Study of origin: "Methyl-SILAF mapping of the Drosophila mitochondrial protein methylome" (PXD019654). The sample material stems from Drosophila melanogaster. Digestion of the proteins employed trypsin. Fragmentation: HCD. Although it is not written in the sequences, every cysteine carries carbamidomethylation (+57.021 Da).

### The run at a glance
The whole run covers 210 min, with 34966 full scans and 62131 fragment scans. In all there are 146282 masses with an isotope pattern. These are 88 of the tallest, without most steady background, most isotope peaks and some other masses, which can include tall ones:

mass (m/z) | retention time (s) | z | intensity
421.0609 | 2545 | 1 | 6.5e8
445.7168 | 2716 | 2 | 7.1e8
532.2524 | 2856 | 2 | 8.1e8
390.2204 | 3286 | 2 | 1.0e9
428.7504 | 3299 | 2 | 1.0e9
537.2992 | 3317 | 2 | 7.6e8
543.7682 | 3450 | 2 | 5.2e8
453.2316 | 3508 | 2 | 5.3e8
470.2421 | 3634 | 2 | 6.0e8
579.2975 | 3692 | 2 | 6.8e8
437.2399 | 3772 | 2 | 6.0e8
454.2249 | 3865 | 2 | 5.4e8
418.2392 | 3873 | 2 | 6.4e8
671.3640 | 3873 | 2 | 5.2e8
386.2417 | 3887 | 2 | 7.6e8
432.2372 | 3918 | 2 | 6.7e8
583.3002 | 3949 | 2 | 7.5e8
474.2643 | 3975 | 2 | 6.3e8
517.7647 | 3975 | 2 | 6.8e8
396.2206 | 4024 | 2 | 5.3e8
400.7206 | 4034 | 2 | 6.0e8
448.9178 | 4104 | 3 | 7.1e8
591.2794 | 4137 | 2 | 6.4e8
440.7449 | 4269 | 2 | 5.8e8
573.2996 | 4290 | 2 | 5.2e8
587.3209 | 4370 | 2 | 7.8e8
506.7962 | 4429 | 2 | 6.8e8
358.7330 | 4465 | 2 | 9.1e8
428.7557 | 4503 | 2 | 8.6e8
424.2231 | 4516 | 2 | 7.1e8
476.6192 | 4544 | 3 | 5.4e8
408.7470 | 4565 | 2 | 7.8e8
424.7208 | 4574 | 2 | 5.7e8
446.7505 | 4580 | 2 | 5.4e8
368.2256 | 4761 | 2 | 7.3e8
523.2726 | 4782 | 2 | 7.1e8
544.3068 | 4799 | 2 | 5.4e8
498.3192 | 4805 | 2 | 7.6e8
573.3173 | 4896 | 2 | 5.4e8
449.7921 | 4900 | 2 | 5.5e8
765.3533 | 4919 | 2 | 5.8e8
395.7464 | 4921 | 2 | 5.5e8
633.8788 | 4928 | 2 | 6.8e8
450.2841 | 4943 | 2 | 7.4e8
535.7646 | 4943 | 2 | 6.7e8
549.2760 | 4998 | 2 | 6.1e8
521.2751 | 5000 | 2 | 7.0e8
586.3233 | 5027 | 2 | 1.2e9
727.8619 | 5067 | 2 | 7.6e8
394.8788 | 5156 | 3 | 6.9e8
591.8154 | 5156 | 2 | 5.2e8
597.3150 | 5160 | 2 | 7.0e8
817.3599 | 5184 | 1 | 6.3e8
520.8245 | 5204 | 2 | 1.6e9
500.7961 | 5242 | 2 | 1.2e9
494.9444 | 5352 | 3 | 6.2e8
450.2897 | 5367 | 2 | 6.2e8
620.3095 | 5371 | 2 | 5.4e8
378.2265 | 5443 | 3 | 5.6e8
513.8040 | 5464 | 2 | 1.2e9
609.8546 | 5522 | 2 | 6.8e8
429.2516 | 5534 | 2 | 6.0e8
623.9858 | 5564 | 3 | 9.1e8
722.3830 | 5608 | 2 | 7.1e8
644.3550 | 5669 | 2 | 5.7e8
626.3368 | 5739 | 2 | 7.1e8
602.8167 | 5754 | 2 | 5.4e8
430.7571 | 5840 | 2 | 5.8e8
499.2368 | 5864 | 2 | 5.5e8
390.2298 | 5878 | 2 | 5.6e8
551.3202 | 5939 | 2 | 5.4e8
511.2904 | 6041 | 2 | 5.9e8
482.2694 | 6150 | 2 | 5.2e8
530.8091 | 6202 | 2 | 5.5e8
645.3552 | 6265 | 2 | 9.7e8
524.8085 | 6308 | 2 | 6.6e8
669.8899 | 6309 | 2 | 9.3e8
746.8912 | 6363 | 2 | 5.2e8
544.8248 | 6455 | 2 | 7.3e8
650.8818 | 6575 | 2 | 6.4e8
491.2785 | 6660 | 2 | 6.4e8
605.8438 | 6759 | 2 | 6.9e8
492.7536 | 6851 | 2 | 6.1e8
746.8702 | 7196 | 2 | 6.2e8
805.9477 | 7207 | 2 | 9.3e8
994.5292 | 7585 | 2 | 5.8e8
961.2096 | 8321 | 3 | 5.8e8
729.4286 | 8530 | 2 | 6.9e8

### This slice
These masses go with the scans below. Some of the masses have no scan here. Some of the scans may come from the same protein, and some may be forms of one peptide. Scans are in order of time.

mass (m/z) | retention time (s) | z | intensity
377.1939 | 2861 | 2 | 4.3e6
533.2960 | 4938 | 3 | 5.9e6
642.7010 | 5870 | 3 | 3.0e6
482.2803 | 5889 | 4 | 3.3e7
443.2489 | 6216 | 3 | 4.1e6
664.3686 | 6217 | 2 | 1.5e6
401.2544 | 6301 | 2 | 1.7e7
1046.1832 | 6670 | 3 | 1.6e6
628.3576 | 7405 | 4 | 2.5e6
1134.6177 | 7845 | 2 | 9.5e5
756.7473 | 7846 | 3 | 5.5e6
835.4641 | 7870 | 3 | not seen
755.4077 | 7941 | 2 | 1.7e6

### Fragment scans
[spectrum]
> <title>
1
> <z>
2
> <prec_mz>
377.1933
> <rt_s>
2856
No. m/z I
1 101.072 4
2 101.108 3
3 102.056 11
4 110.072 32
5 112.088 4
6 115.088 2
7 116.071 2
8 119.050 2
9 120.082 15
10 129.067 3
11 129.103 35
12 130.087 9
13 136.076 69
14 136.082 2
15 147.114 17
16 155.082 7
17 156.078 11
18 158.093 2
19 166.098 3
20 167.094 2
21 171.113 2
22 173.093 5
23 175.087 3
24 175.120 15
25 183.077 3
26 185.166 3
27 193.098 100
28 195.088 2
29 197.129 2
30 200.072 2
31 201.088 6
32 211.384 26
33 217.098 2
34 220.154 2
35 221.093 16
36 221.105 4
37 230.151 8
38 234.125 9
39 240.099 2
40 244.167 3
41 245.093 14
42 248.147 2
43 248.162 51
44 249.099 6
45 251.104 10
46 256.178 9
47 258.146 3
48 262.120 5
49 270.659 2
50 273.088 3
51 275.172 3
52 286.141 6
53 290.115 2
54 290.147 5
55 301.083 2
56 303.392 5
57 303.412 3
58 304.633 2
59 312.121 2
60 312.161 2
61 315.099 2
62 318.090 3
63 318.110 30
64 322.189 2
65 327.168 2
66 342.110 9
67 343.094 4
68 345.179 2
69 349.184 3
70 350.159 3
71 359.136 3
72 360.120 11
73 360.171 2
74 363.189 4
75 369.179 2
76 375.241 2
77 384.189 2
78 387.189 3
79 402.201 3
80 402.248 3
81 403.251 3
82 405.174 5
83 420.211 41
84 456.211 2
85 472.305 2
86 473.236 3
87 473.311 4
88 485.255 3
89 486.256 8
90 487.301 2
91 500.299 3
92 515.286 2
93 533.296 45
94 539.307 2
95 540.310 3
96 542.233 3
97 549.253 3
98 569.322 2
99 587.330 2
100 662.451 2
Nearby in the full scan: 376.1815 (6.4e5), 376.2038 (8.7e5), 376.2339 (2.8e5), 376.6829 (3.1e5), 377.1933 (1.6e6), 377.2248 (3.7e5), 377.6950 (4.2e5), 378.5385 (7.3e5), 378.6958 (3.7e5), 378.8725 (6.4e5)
Peptide candidates:
#1 GYIGDTK, probability 98%
From: Luciferin 4-monooxygenase (Dmel\CG6178, Q9VCC6)
Labelled peaks: 101.11 (immonium K) | 129.10 (y1-H2O+) | 130.09 (y1-NH3+) | 136.08 (immonium Y) | 147.11 (y1+) | 171.11 (int. IG) | 193.10 (a2+) | 221.09 (b2+) | 230.15 (y2-H2O+) | 248.16 (y2+) | 258.15 (y5-H2O++) | 286.14 (int. IGD) | 345.18 (y3-H2O+) | 363.19 (y3+) | 387.19 (int. IGDT) | 402.20 (y4-H2O+) | 420.21 (y4+) | 515.29 (y5-H2O+) | 533.30 (y5+)

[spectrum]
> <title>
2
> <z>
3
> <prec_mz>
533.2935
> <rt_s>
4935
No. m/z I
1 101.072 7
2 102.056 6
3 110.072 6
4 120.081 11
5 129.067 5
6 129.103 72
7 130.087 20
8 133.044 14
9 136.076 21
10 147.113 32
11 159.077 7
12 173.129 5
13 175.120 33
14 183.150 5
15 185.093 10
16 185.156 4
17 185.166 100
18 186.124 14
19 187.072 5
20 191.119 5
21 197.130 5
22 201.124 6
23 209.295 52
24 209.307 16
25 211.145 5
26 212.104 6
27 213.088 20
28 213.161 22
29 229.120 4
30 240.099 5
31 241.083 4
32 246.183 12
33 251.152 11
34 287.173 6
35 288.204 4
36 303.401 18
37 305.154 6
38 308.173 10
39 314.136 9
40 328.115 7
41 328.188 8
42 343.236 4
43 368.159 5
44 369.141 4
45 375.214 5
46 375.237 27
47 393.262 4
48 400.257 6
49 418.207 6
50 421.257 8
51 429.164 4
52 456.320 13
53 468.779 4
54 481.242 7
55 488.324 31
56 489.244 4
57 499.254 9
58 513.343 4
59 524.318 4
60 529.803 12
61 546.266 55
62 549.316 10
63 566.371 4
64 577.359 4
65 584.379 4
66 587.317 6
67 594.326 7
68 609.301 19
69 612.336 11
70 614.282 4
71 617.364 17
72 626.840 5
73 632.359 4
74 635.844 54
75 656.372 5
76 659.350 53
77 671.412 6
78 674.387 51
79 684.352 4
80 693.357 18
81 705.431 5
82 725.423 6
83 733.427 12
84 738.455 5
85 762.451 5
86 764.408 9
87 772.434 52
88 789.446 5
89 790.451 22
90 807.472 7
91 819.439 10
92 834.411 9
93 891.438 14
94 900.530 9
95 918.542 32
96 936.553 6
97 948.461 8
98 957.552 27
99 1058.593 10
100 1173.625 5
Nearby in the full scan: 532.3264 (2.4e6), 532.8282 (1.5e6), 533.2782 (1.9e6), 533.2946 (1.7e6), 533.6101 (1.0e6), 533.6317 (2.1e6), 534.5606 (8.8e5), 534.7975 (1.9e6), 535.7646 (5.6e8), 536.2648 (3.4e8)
Peptide candidates:
#1 VIDPDTGKLLGANER, probability 99%
From: Luciferin 4-monooxygenase (Dmel\CG6178, Q9VCC6)
Labelled peaks: 102.06 (immonium E) | 175.12 (y1+) | 185.17 (a2+) | 213.16 (b2+) | 287.17 (int. TGK) | 314.14 (int. PDT) | 328.12 (int. DPD) | 328.19 (b3+) | 400.26 (int. TGKL) | 418.21 (y3+) | 429.16 (int. DPDT) | 489.24 (y4+) | 499.25 (int. PDTGK) | 529.80 (y10++) | 546.27 (y5+) | 587.32 (y11++) | 612.34 (int. PDTGKL) | 626.84 (y12-H2O++) | 635.84 (y12++) | 659.35 (y6+) | 684.35 (y13-H2O++) | 693.36 (y13++) | 772.43 (y7+) | 900.53 (y8+) | 957.55 (y9+) | 1058.59 (y10+) | 1173.63 (y11+)
Apparently also in the isolation window: LHGIQTGGCGEISIR [z=3] - 251.15 (b2+) | 288.20 (y2+) | 308.17 (b3+) | 375.24 (y3+) | 421.26 (b4+) | 488.32 (y4+) | 549.32 (b5+) | 617.36 (y5+) | 674.39 (y6+) | 764.41 (b8+) | 891.44 (y8+) | 948.46 (y9+)

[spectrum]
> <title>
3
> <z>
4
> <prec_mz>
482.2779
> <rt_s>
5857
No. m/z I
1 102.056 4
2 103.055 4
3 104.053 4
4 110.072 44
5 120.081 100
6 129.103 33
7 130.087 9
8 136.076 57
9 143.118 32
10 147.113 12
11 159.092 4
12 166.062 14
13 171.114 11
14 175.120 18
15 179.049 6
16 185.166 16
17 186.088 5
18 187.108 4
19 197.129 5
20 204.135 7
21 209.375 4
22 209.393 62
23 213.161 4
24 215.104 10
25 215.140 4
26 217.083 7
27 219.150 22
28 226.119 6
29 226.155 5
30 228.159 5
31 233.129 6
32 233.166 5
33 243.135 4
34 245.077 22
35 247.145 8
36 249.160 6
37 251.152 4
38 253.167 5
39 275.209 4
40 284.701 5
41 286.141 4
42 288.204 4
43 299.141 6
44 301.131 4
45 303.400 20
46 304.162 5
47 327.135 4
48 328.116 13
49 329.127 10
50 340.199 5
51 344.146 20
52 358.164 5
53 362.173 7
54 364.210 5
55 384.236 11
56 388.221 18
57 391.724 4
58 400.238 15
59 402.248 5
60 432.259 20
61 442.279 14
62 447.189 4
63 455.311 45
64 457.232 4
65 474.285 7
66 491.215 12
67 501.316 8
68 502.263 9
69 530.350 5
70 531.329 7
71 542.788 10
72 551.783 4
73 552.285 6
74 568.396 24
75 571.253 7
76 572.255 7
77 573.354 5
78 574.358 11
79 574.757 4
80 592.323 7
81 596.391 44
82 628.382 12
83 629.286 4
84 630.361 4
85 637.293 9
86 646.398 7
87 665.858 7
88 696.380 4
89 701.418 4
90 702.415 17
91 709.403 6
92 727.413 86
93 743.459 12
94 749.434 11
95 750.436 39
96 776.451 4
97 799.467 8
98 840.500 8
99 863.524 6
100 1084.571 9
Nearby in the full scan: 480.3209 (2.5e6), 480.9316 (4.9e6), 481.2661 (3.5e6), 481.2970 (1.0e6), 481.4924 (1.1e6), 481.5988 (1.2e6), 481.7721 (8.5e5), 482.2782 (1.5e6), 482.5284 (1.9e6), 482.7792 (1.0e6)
Peptide candidates:
#1 LRGGVIFVDEIPKNPSGK, probability 99%
From: Luciferin 4-monooxygenase (Dmel\CG6178, Q9VCC6)
Labelled peaks: 102.06 (immonium E) | 120.08 (immonium F) | 129.10 (y1-H2O+) | 130.09 (y1-NH3+) | 147.11 (y1+) | 187.11 (y2-NH3+) | 204.14 (y2+) | 253.17 (b2-NH3+) | 340.20 (int. PKN) | 344.15 (int. VDE) | 358.16 (int. DEI) | 362.17 (int. FVD) | 364.21 (y7++) | 384.24 (b4+) | 388.22 (y4+) | 457.23 (int. VDEI) | 491.22 (int. FVDE) | 502.26 (y5+) | 542.79 (y10++) | 568.40 (a6+) | 592.32 (y11++) | 596.39 (b6+) | 630.36 (y6+) | 665.86 (y12++) | 709.40 (y7-H2O+) | 727.41 (y7+) | 743.46 (b7+) | 840.50 (y8+) | 1084.57 (y10+)

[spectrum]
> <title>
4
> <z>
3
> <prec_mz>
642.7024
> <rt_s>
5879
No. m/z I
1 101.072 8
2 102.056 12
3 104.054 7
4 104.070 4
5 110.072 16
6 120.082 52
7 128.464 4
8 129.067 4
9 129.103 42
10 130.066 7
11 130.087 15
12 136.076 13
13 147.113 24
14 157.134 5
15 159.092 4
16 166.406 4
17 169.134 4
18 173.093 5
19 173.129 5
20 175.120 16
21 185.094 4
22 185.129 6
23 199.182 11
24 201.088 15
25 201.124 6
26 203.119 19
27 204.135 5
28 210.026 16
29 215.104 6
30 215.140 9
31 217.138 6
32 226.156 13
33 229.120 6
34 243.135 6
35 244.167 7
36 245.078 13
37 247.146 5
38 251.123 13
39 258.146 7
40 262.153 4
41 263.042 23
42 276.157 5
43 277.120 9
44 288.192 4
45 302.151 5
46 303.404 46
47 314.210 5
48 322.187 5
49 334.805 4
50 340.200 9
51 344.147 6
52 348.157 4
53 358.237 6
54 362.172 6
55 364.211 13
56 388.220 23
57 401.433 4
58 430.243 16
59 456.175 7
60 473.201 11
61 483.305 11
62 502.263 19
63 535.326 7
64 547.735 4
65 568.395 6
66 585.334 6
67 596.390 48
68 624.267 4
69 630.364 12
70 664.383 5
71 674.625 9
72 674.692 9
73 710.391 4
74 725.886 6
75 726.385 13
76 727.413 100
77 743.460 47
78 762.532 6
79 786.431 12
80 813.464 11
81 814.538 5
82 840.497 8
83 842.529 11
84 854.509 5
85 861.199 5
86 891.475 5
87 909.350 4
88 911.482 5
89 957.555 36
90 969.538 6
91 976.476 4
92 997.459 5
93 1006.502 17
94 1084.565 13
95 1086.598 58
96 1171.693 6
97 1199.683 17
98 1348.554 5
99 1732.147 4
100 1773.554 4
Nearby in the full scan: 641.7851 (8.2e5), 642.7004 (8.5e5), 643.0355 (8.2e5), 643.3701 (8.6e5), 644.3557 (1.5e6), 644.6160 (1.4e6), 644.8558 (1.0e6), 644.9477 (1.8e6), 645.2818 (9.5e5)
The same neutral mass as scan 3, at another charge and at about the same time. Recurring here: scan 3's y2+, y4+, y5+, y6+, y7+, y7++, y8+ and y10+.
Peptide candidates:
#1 LRGGVIFVDEIPKNPSGK, probability 99%
From: Luciferin 4-monooxygenase (Dmel\CG6178, Q9VCC6)
Labelled peaks: 102.06 (immonium E) | 120.08 (immonium F) | 129.10 (y1-H2O+) | 130.09 (y1-NH3+) | 147.11 (y1+) | 185.09 (int. PS) | 204.14 (y2+) | 215.10 (int. VD) | 215.14 (int. EI-CO) | 226.16 (int. PK) | 243.14 (int. EI) | 245.08 (int. DE) | 247.15 (int. FV) | 340.20 (int. PKN) | 344.15 (int. VDE) | 362.17 (int. FVD) | 364.21 (y7++) | 388.22 (y4+) | 483.31 (b5+) | 502.26 (y5+) | 568.40 (a6+) | 596.39 (b6+) | 630.36 (y6+) | 710.39 (y7-NH3+) | 727.41 (y7+) | 743.46 (b7+) | 814.54 (a8+) | 840.50 (y8+) | 842.53 (b8+) | 957.56 (b9+) | 969.54 (y9+) | 1084.57 (y10+) | 1086.60 (b10+) | 1171.69 (a11+) | 1199.68 (b11+)

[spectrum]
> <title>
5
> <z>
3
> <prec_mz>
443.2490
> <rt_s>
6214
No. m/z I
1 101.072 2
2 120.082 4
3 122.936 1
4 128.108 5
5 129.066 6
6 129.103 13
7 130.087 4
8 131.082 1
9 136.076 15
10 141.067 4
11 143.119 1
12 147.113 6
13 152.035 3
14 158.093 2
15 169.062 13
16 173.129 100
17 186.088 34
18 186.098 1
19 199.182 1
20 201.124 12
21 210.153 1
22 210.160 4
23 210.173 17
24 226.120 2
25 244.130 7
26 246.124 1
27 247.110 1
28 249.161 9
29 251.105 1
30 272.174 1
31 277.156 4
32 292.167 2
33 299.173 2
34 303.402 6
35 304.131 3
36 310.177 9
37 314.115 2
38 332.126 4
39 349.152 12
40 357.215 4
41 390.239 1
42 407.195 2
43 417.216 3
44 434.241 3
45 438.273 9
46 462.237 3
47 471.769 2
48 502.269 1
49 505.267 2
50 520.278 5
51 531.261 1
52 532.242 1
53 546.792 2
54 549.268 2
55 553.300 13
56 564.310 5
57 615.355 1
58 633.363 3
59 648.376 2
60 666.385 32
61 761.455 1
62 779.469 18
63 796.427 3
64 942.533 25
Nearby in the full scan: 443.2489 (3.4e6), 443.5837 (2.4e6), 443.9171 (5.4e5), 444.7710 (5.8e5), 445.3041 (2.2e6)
Peptide candidates:
#1 SLGQYILDKYK, probability 99%
From: Luciferin 4-monooxygenase (Dmel\CG6178, Q9VCC6)
Labelled peaks: 101.07 (immonium Q) | 129.10 (y1-H2O+) | 130.09 (y1-NH3+) | 136.08 (immonium Y) | 147.11 (y1+) | 158.09 (int. GQ-CO) | 173.13 (a2+) | 186.09 (int. GQ) | 201.12 (b2+) | 244.13 (int. DK) | 277.16 (y4++) | 292.17 (y2-H2O+) | 299.17 (int. LGQ) | 310.18 (y2+) | 349.15 (int. GQY) | 357.22 (int. LDK) | 390.24 (y6++) | 407.20 (int. DKY) | 438.27 (y3+) | 462.24 (int. LGQY) | 471.77 (y7++) | 505.27 (int. YILD) | 520.28 (int. LDKY) | 531.26 (b5-H2O+) | 532.24 (b5-NH3+) | 549.27 (b5+) | 553.30 (y4+) | 564.31 (y9++) | 648.38 (y5-H2O+) | 666.39 (y5+) | 761.46 (y6-H2O+) | 779.47 (y6+) | 942.53 (y7+)

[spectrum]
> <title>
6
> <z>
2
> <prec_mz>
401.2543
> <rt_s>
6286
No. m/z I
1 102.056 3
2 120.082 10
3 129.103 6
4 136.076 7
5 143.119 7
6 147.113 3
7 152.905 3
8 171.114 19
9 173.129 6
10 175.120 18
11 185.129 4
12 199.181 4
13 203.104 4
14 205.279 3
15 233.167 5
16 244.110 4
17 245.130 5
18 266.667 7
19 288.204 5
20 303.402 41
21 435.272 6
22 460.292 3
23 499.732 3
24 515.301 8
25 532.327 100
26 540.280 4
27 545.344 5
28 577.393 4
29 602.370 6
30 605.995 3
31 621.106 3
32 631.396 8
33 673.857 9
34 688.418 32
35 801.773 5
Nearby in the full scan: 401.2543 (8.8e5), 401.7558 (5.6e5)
Peptide candidates:
#1 IGVPFIR, probability 99%
From: Luciferin 4-monooxygenase (Dmel\CG6178, Q9VCC6)
Labelled peaks: 120.08 (immonium F) | 143.12 (a2+) | 171.11 (b2+) | 175.12 (y1+) | 245.13 (int. PF) | 266.67 (y4++) | 288.20 (y2+) | 435.27 (y3+) | 515.30 (y4-NH3+) | 532.33 (y4+) | 631.40 (y5+) | 688.42 (y6+)

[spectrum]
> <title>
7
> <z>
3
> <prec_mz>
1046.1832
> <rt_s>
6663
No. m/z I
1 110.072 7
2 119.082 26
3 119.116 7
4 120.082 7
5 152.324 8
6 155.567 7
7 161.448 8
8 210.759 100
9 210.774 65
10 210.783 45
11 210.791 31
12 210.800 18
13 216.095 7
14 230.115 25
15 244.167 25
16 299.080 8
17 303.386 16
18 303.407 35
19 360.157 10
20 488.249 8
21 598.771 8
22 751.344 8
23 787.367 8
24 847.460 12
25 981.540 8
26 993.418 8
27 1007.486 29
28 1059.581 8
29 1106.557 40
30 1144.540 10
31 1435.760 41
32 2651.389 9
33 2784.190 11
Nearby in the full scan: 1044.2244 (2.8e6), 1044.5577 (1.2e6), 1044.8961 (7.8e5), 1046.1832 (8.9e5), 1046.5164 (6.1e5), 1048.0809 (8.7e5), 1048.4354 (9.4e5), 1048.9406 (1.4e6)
Peptide candidates:
#1 TQPDFTSPAANKDEDVSLIVCSSGTTGLPK as its M+1 isotope, probability 60%
From: Luciferin 4-monooxygenase (Dmel\CG6178, Q9VCC6), if the peptide is right
Labelled peaks: 120.08 (immonium F) | 230.12 (b2+) | 244.17 (y2+) | 360.16 (int. PDF) | 847.46 (y9+) | 1007.49 (y10+) | 1106.56 (y11+)

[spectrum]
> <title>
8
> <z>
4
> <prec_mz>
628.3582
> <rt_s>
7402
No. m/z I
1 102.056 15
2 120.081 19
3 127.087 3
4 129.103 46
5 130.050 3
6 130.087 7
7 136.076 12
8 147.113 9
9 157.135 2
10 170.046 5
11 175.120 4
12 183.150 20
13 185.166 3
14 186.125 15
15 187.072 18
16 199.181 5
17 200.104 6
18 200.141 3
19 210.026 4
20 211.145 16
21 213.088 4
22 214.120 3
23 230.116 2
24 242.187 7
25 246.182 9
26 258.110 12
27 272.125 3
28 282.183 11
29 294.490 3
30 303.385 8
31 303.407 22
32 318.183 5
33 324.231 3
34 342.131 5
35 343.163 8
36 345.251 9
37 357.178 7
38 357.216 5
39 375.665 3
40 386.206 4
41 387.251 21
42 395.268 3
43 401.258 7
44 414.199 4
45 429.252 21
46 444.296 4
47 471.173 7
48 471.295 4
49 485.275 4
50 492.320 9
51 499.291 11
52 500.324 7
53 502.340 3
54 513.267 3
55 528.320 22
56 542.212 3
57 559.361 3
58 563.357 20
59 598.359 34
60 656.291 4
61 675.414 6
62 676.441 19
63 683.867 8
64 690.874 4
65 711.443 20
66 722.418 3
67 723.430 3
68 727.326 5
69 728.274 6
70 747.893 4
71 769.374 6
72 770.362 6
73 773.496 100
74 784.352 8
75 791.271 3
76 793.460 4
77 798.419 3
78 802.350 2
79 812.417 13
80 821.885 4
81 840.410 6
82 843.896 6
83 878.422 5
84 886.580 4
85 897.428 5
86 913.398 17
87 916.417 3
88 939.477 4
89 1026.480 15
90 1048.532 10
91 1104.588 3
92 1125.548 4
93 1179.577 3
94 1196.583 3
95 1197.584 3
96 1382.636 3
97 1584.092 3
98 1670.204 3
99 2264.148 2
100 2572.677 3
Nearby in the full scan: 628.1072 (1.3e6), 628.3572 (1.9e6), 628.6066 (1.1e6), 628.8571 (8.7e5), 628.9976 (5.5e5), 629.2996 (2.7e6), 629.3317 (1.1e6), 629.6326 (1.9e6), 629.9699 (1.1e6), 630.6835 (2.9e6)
Peptide candidates:
#1 IKDAAVIGKPDEEAGELPLAFVVK as its M+1 isotope, probability 99%
From: Luciferin 4-monooxygenase (Dmel\CG6178, Q9VCC6)
Labelled peaks: 102.06 (immonium E) | 120.08 (immonium F) | 129.10 (y1-H2O+) | 130.09 (y1-NH3+) | 147.11 (y1+) | 183.15 (int. LP-CO) | 186.13 (int. GK) | 187.07 (int. DA) | 211.15 (int. LP) | 213.09 (int. PD) | 242.19 (b2+) | 246.18 (y2+) | 258.11 (int. DAA) | 282.18 (y5++) | 318.18 (int. AFV) | 324.23 (int. LPL) | 342.13 (int. PDE) | 345.25 (y3+) | 357.18 (int. DAAV) | 357.22 (b3+) | 386.21 (int. KDAA) | 387.25 (y7++) | 395.27 (int. LPLA) | 429.25 (int. PLAF) | 471.17 (int. PDEE) | 471.30 (a5+) | 492.32 (y4+) | 499.29 (b5+) | 528.32 (int. PLAFV) | 542.21 (int. PDEEA) | 563.36 (y5+) | 598.36 (b6+) | 676.44 (y6+) | 683.87 (b13++) | 711.44 (b7+) | 747.89 (b15++) | 773.50 (y7+) | 798.42 (y15-H2O++) | 812.42 (b16++) | 886.58 (y8+)

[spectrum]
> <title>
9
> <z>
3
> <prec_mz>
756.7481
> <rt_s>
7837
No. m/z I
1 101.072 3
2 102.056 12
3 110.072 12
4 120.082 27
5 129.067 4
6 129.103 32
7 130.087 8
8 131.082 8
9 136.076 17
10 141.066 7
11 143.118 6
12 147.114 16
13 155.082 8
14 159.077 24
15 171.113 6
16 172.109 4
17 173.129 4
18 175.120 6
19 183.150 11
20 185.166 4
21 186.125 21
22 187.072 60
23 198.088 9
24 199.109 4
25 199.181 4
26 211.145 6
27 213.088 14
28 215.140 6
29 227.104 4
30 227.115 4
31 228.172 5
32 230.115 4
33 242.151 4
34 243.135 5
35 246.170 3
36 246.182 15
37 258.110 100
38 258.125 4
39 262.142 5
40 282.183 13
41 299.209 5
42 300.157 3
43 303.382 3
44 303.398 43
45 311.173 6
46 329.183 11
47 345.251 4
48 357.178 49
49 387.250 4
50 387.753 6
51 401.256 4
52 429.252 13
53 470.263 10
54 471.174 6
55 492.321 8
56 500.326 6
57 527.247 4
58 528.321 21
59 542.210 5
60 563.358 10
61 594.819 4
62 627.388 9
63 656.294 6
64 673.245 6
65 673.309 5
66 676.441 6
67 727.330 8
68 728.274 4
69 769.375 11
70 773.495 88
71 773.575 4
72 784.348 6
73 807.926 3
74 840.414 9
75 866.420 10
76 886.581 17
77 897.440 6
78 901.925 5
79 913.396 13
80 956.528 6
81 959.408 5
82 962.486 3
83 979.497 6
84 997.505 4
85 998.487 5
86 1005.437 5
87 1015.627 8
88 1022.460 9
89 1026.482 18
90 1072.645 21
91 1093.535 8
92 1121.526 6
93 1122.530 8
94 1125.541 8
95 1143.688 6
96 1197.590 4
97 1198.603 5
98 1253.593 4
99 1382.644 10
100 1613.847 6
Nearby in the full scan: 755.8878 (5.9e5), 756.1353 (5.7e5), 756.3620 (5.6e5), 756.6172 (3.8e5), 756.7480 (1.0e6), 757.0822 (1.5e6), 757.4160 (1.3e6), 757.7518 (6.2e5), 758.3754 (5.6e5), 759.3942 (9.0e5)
Peptide candidates:
#1 DAAVIGKPDEEAGELPLAFVVK, probability 99%
From: Luciferin 4-monooxygenase (Dmel\CG6178, Q9VCC6)
Labelled peaks: 101.07 (int. AG-CO) | 102.06 (immonium E) | 120.08 (immonium F) | 129.07 (int. AG) | 129.10 (y1-H2O+) | 130.09 (y1-NH3+) | 143.12 (int. AV-CO) | 147.11 (y1+) | 159.08 (a2+) | 171.11 (int. AV) | 173.13 (y3++) | 183.15 (int. LP-CO) | 186.13 (int. GK) | 187.07 (b2+) | 211.15 (int. LP) | 213.09 (int. PD) | 215.14 (int. EL-CO) | 228.17 (y2-H2O+) | 230.12 (a3+) | 242.15 (int. AAV) | 243.14 (int. EL) | 246.18 (y2+) | 258.11 (b3+) | 282.18 (y5++) | 299.21 (int. IGK) | 300.16 (int. GEL) | 329.18 (a4+) | 345.25 (y3+) | 357.18 (b4+) | 387.25 (y7++) | 429.25 (int. PLAF) | 470.26 (b5+) | 471.17 (int. PDEE) | 492.32 (y4+) | 528.32 (int. PLAFV) | 542.21 (int. PDEEA) | 563.36 (y5+) | 627.39 (int. PLAFVV) | 676.44 (y6+) | 773.50 (y7+) | 886.58 (y8+) | 956.53 (y18++) | 962.49 (b19++) | 1015.63 (y9+) | 1072.65 (y10+) | 1125.54 (b11+) | 1143.69 (y11+) | 1382.64 (b14+) | 1613.85 (y15+)

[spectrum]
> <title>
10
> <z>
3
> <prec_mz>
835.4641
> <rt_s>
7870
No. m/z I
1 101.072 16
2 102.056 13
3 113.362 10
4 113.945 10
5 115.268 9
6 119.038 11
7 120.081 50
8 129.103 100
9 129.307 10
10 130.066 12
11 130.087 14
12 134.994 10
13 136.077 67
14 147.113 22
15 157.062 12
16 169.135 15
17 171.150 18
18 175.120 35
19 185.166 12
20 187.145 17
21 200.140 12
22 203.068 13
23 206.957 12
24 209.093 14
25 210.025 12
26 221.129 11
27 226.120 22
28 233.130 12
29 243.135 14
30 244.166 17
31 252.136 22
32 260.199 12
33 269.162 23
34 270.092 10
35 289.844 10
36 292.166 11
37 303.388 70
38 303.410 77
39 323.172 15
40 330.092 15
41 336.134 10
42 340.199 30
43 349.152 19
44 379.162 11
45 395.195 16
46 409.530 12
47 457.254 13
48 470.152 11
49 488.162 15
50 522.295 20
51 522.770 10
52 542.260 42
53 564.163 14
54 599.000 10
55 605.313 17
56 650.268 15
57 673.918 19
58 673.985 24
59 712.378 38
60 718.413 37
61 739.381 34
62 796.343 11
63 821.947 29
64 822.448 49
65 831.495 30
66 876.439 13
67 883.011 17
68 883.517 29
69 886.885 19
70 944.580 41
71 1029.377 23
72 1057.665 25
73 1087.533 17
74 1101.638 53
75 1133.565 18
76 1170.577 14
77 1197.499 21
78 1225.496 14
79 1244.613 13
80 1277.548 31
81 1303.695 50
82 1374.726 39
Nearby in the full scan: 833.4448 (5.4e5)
Peptide candidates:
#1 YKGYQVPPAEIEALLLTNDKIK as its M+1 isotope, probability 90%
From: Luciferin 4-monooxygenase (Dmel\CG6178, Q9VCC6)
Labelled peaks: 101.07 (immonium Q) | 102.06 (immonium E) | 129.10 (y1-H2O+) | 130.09 (y1-NH3+) | 136.08 (immonium Y) | 147.11 (y1+) | 260.20 (y2+) | 292.17 (b2+) | 718.41 (y6+) | 739.38 (b6+) | 831.50 (y7+) | 883.01 (y16++) | 883.52 (y16++ isotope) | 944.58 (y8+) | 1057.67 (y9+) | 1133.57 (b10+)

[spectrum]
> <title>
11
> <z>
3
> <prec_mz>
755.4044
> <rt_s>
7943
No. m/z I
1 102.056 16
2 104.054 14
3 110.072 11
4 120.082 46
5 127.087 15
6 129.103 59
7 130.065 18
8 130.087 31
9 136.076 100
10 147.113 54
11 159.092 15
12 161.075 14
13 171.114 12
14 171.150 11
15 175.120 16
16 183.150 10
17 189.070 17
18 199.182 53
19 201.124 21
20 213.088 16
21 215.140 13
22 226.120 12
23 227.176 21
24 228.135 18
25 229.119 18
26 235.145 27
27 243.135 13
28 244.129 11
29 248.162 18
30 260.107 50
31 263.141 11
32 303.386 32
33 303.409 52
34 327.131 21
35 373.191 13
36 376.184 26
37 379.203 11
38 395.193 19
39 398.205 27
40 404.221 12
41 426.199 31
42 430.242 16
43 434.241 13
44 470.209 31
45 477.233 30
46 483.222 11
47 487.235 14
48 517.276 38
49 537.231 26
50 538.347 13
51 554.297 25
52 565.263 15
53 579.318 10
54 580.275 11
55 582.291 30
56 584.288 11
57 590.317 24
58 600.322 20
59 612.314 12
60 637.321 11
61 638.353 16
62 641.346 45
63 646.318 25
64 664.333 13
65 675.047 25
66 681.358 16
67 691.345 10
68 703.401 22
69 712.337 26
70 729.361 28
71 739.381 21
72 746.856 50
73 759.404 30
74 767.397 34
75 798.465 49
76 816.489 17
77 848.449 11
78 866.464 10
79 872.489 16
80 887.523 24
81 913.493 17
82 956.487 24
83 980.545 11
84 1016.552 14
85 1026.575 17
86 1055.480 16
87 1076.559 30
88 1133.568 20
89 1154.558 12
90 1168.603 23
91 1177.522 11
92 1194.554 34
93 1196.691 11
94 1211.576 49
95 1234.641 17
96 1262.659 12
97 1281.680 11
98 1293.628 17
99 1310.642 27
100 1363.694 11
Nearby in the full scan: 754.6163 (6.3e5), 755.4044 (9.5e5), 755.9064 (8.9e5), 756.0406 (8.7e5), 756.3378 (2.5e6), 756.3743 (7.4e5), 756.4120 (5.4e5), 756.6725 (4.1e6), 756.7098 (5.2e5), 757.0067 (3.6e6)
Peptide candidates:
#1 YKGYQVPPAEIEALLLTNDK as its M+2 isotope, probability 90%
From: Luciferin 4-monooxygenase (Dmel\CG6178, Q9VCC6)
Labelled peaks: 102.06 (immonium E) | 129.10 (y1-H2O+) | 130.09 (y1-NH3+) | 136.08 (immonium Y) | 147.11 (y1+) | 244.13 (y2-H2O+) | 376.18 (y3+) | 477.23 (y4+) | 590.32 (y5+) | 703.40 (y6+) | 739.38 (b6+) | 816.49 (y7+) | 887.52 (y8+) | 1133.57 (b10+)

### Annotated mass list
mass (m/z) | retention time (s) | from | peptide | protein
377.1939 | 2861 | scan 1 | GYIGDTK | Luciferin 4-monooxygenase (Q9VCC6)
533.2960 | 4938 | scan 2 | VIDPDTGKLLGANER | Luciferin 4-monooxygenase (Q9VCC6)
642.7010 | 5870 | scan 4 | LRGGVIFVDEIPKNPSGK | Luciferin 4-monooxygenase (Q9VCC6)
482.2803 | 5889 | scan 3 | LRGGVIFVDEIPKNPSGK | Luciferin 4-monooxygenase (Q9VCC6)
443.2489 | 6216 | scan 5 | SLGQYILDKYK | Luciferin 4-monooxygenase (Q9VCC6)
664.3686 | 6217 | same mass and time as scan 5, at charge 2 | SLGQYILDKYK | Luciferin 4-monooxygenase (Q9VCC6)
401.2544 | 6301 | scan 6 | IGVPFIR | Luciferin 4-monooxygenase (Q9VCC6)
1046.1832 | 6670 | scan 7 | TQPDFTSPAANKDEDVSLIVCSSGTTGLPK as its M+1 isotope (uncertain) | Luciferin 4-monooxygenase (Q9VCC6), if the peptide is right
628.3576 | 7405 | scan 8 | IKDAAVIGKPDEEAGELPLAFVVK as its M+1 isotope | Luciferin 4-monooxygenase (Q9VCC6)
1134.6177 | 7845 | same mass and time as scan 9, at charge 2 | DAAVIGKPDEEAGELPLAFVVK | Luciferin 4-monooxygenase (Q9VCC6)
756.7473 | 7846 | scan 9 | DAAVIGKPDEEAGELPLAFVVK | Luciferin 4-monooxygenase (Q9VCC6)
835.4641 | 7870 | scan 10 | YKGYQVPPAEIEALLLTNDKIK as its M+1 isotope | Luciferin 4-monooxygenase (Q9VCC6)
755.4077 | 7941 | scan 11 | YKGYQVPPAEIEALLLTNDK as its M+2 isotope | Luciferin 4-monooxygenase (Q9VCC6)

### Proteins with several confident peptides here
- Scans 1, 2, 3, 4, 5, 6, 8, 9, 10 and 11: 9 peptides of Luciferin 4-monooxygenase (Dmel\CG6178, Q9VCC6). These scans cover residues 26-36, 330-336, 372-386, 399-405, 442-485 and 510-527 of its 544 residues. Scan 7 may belong here too.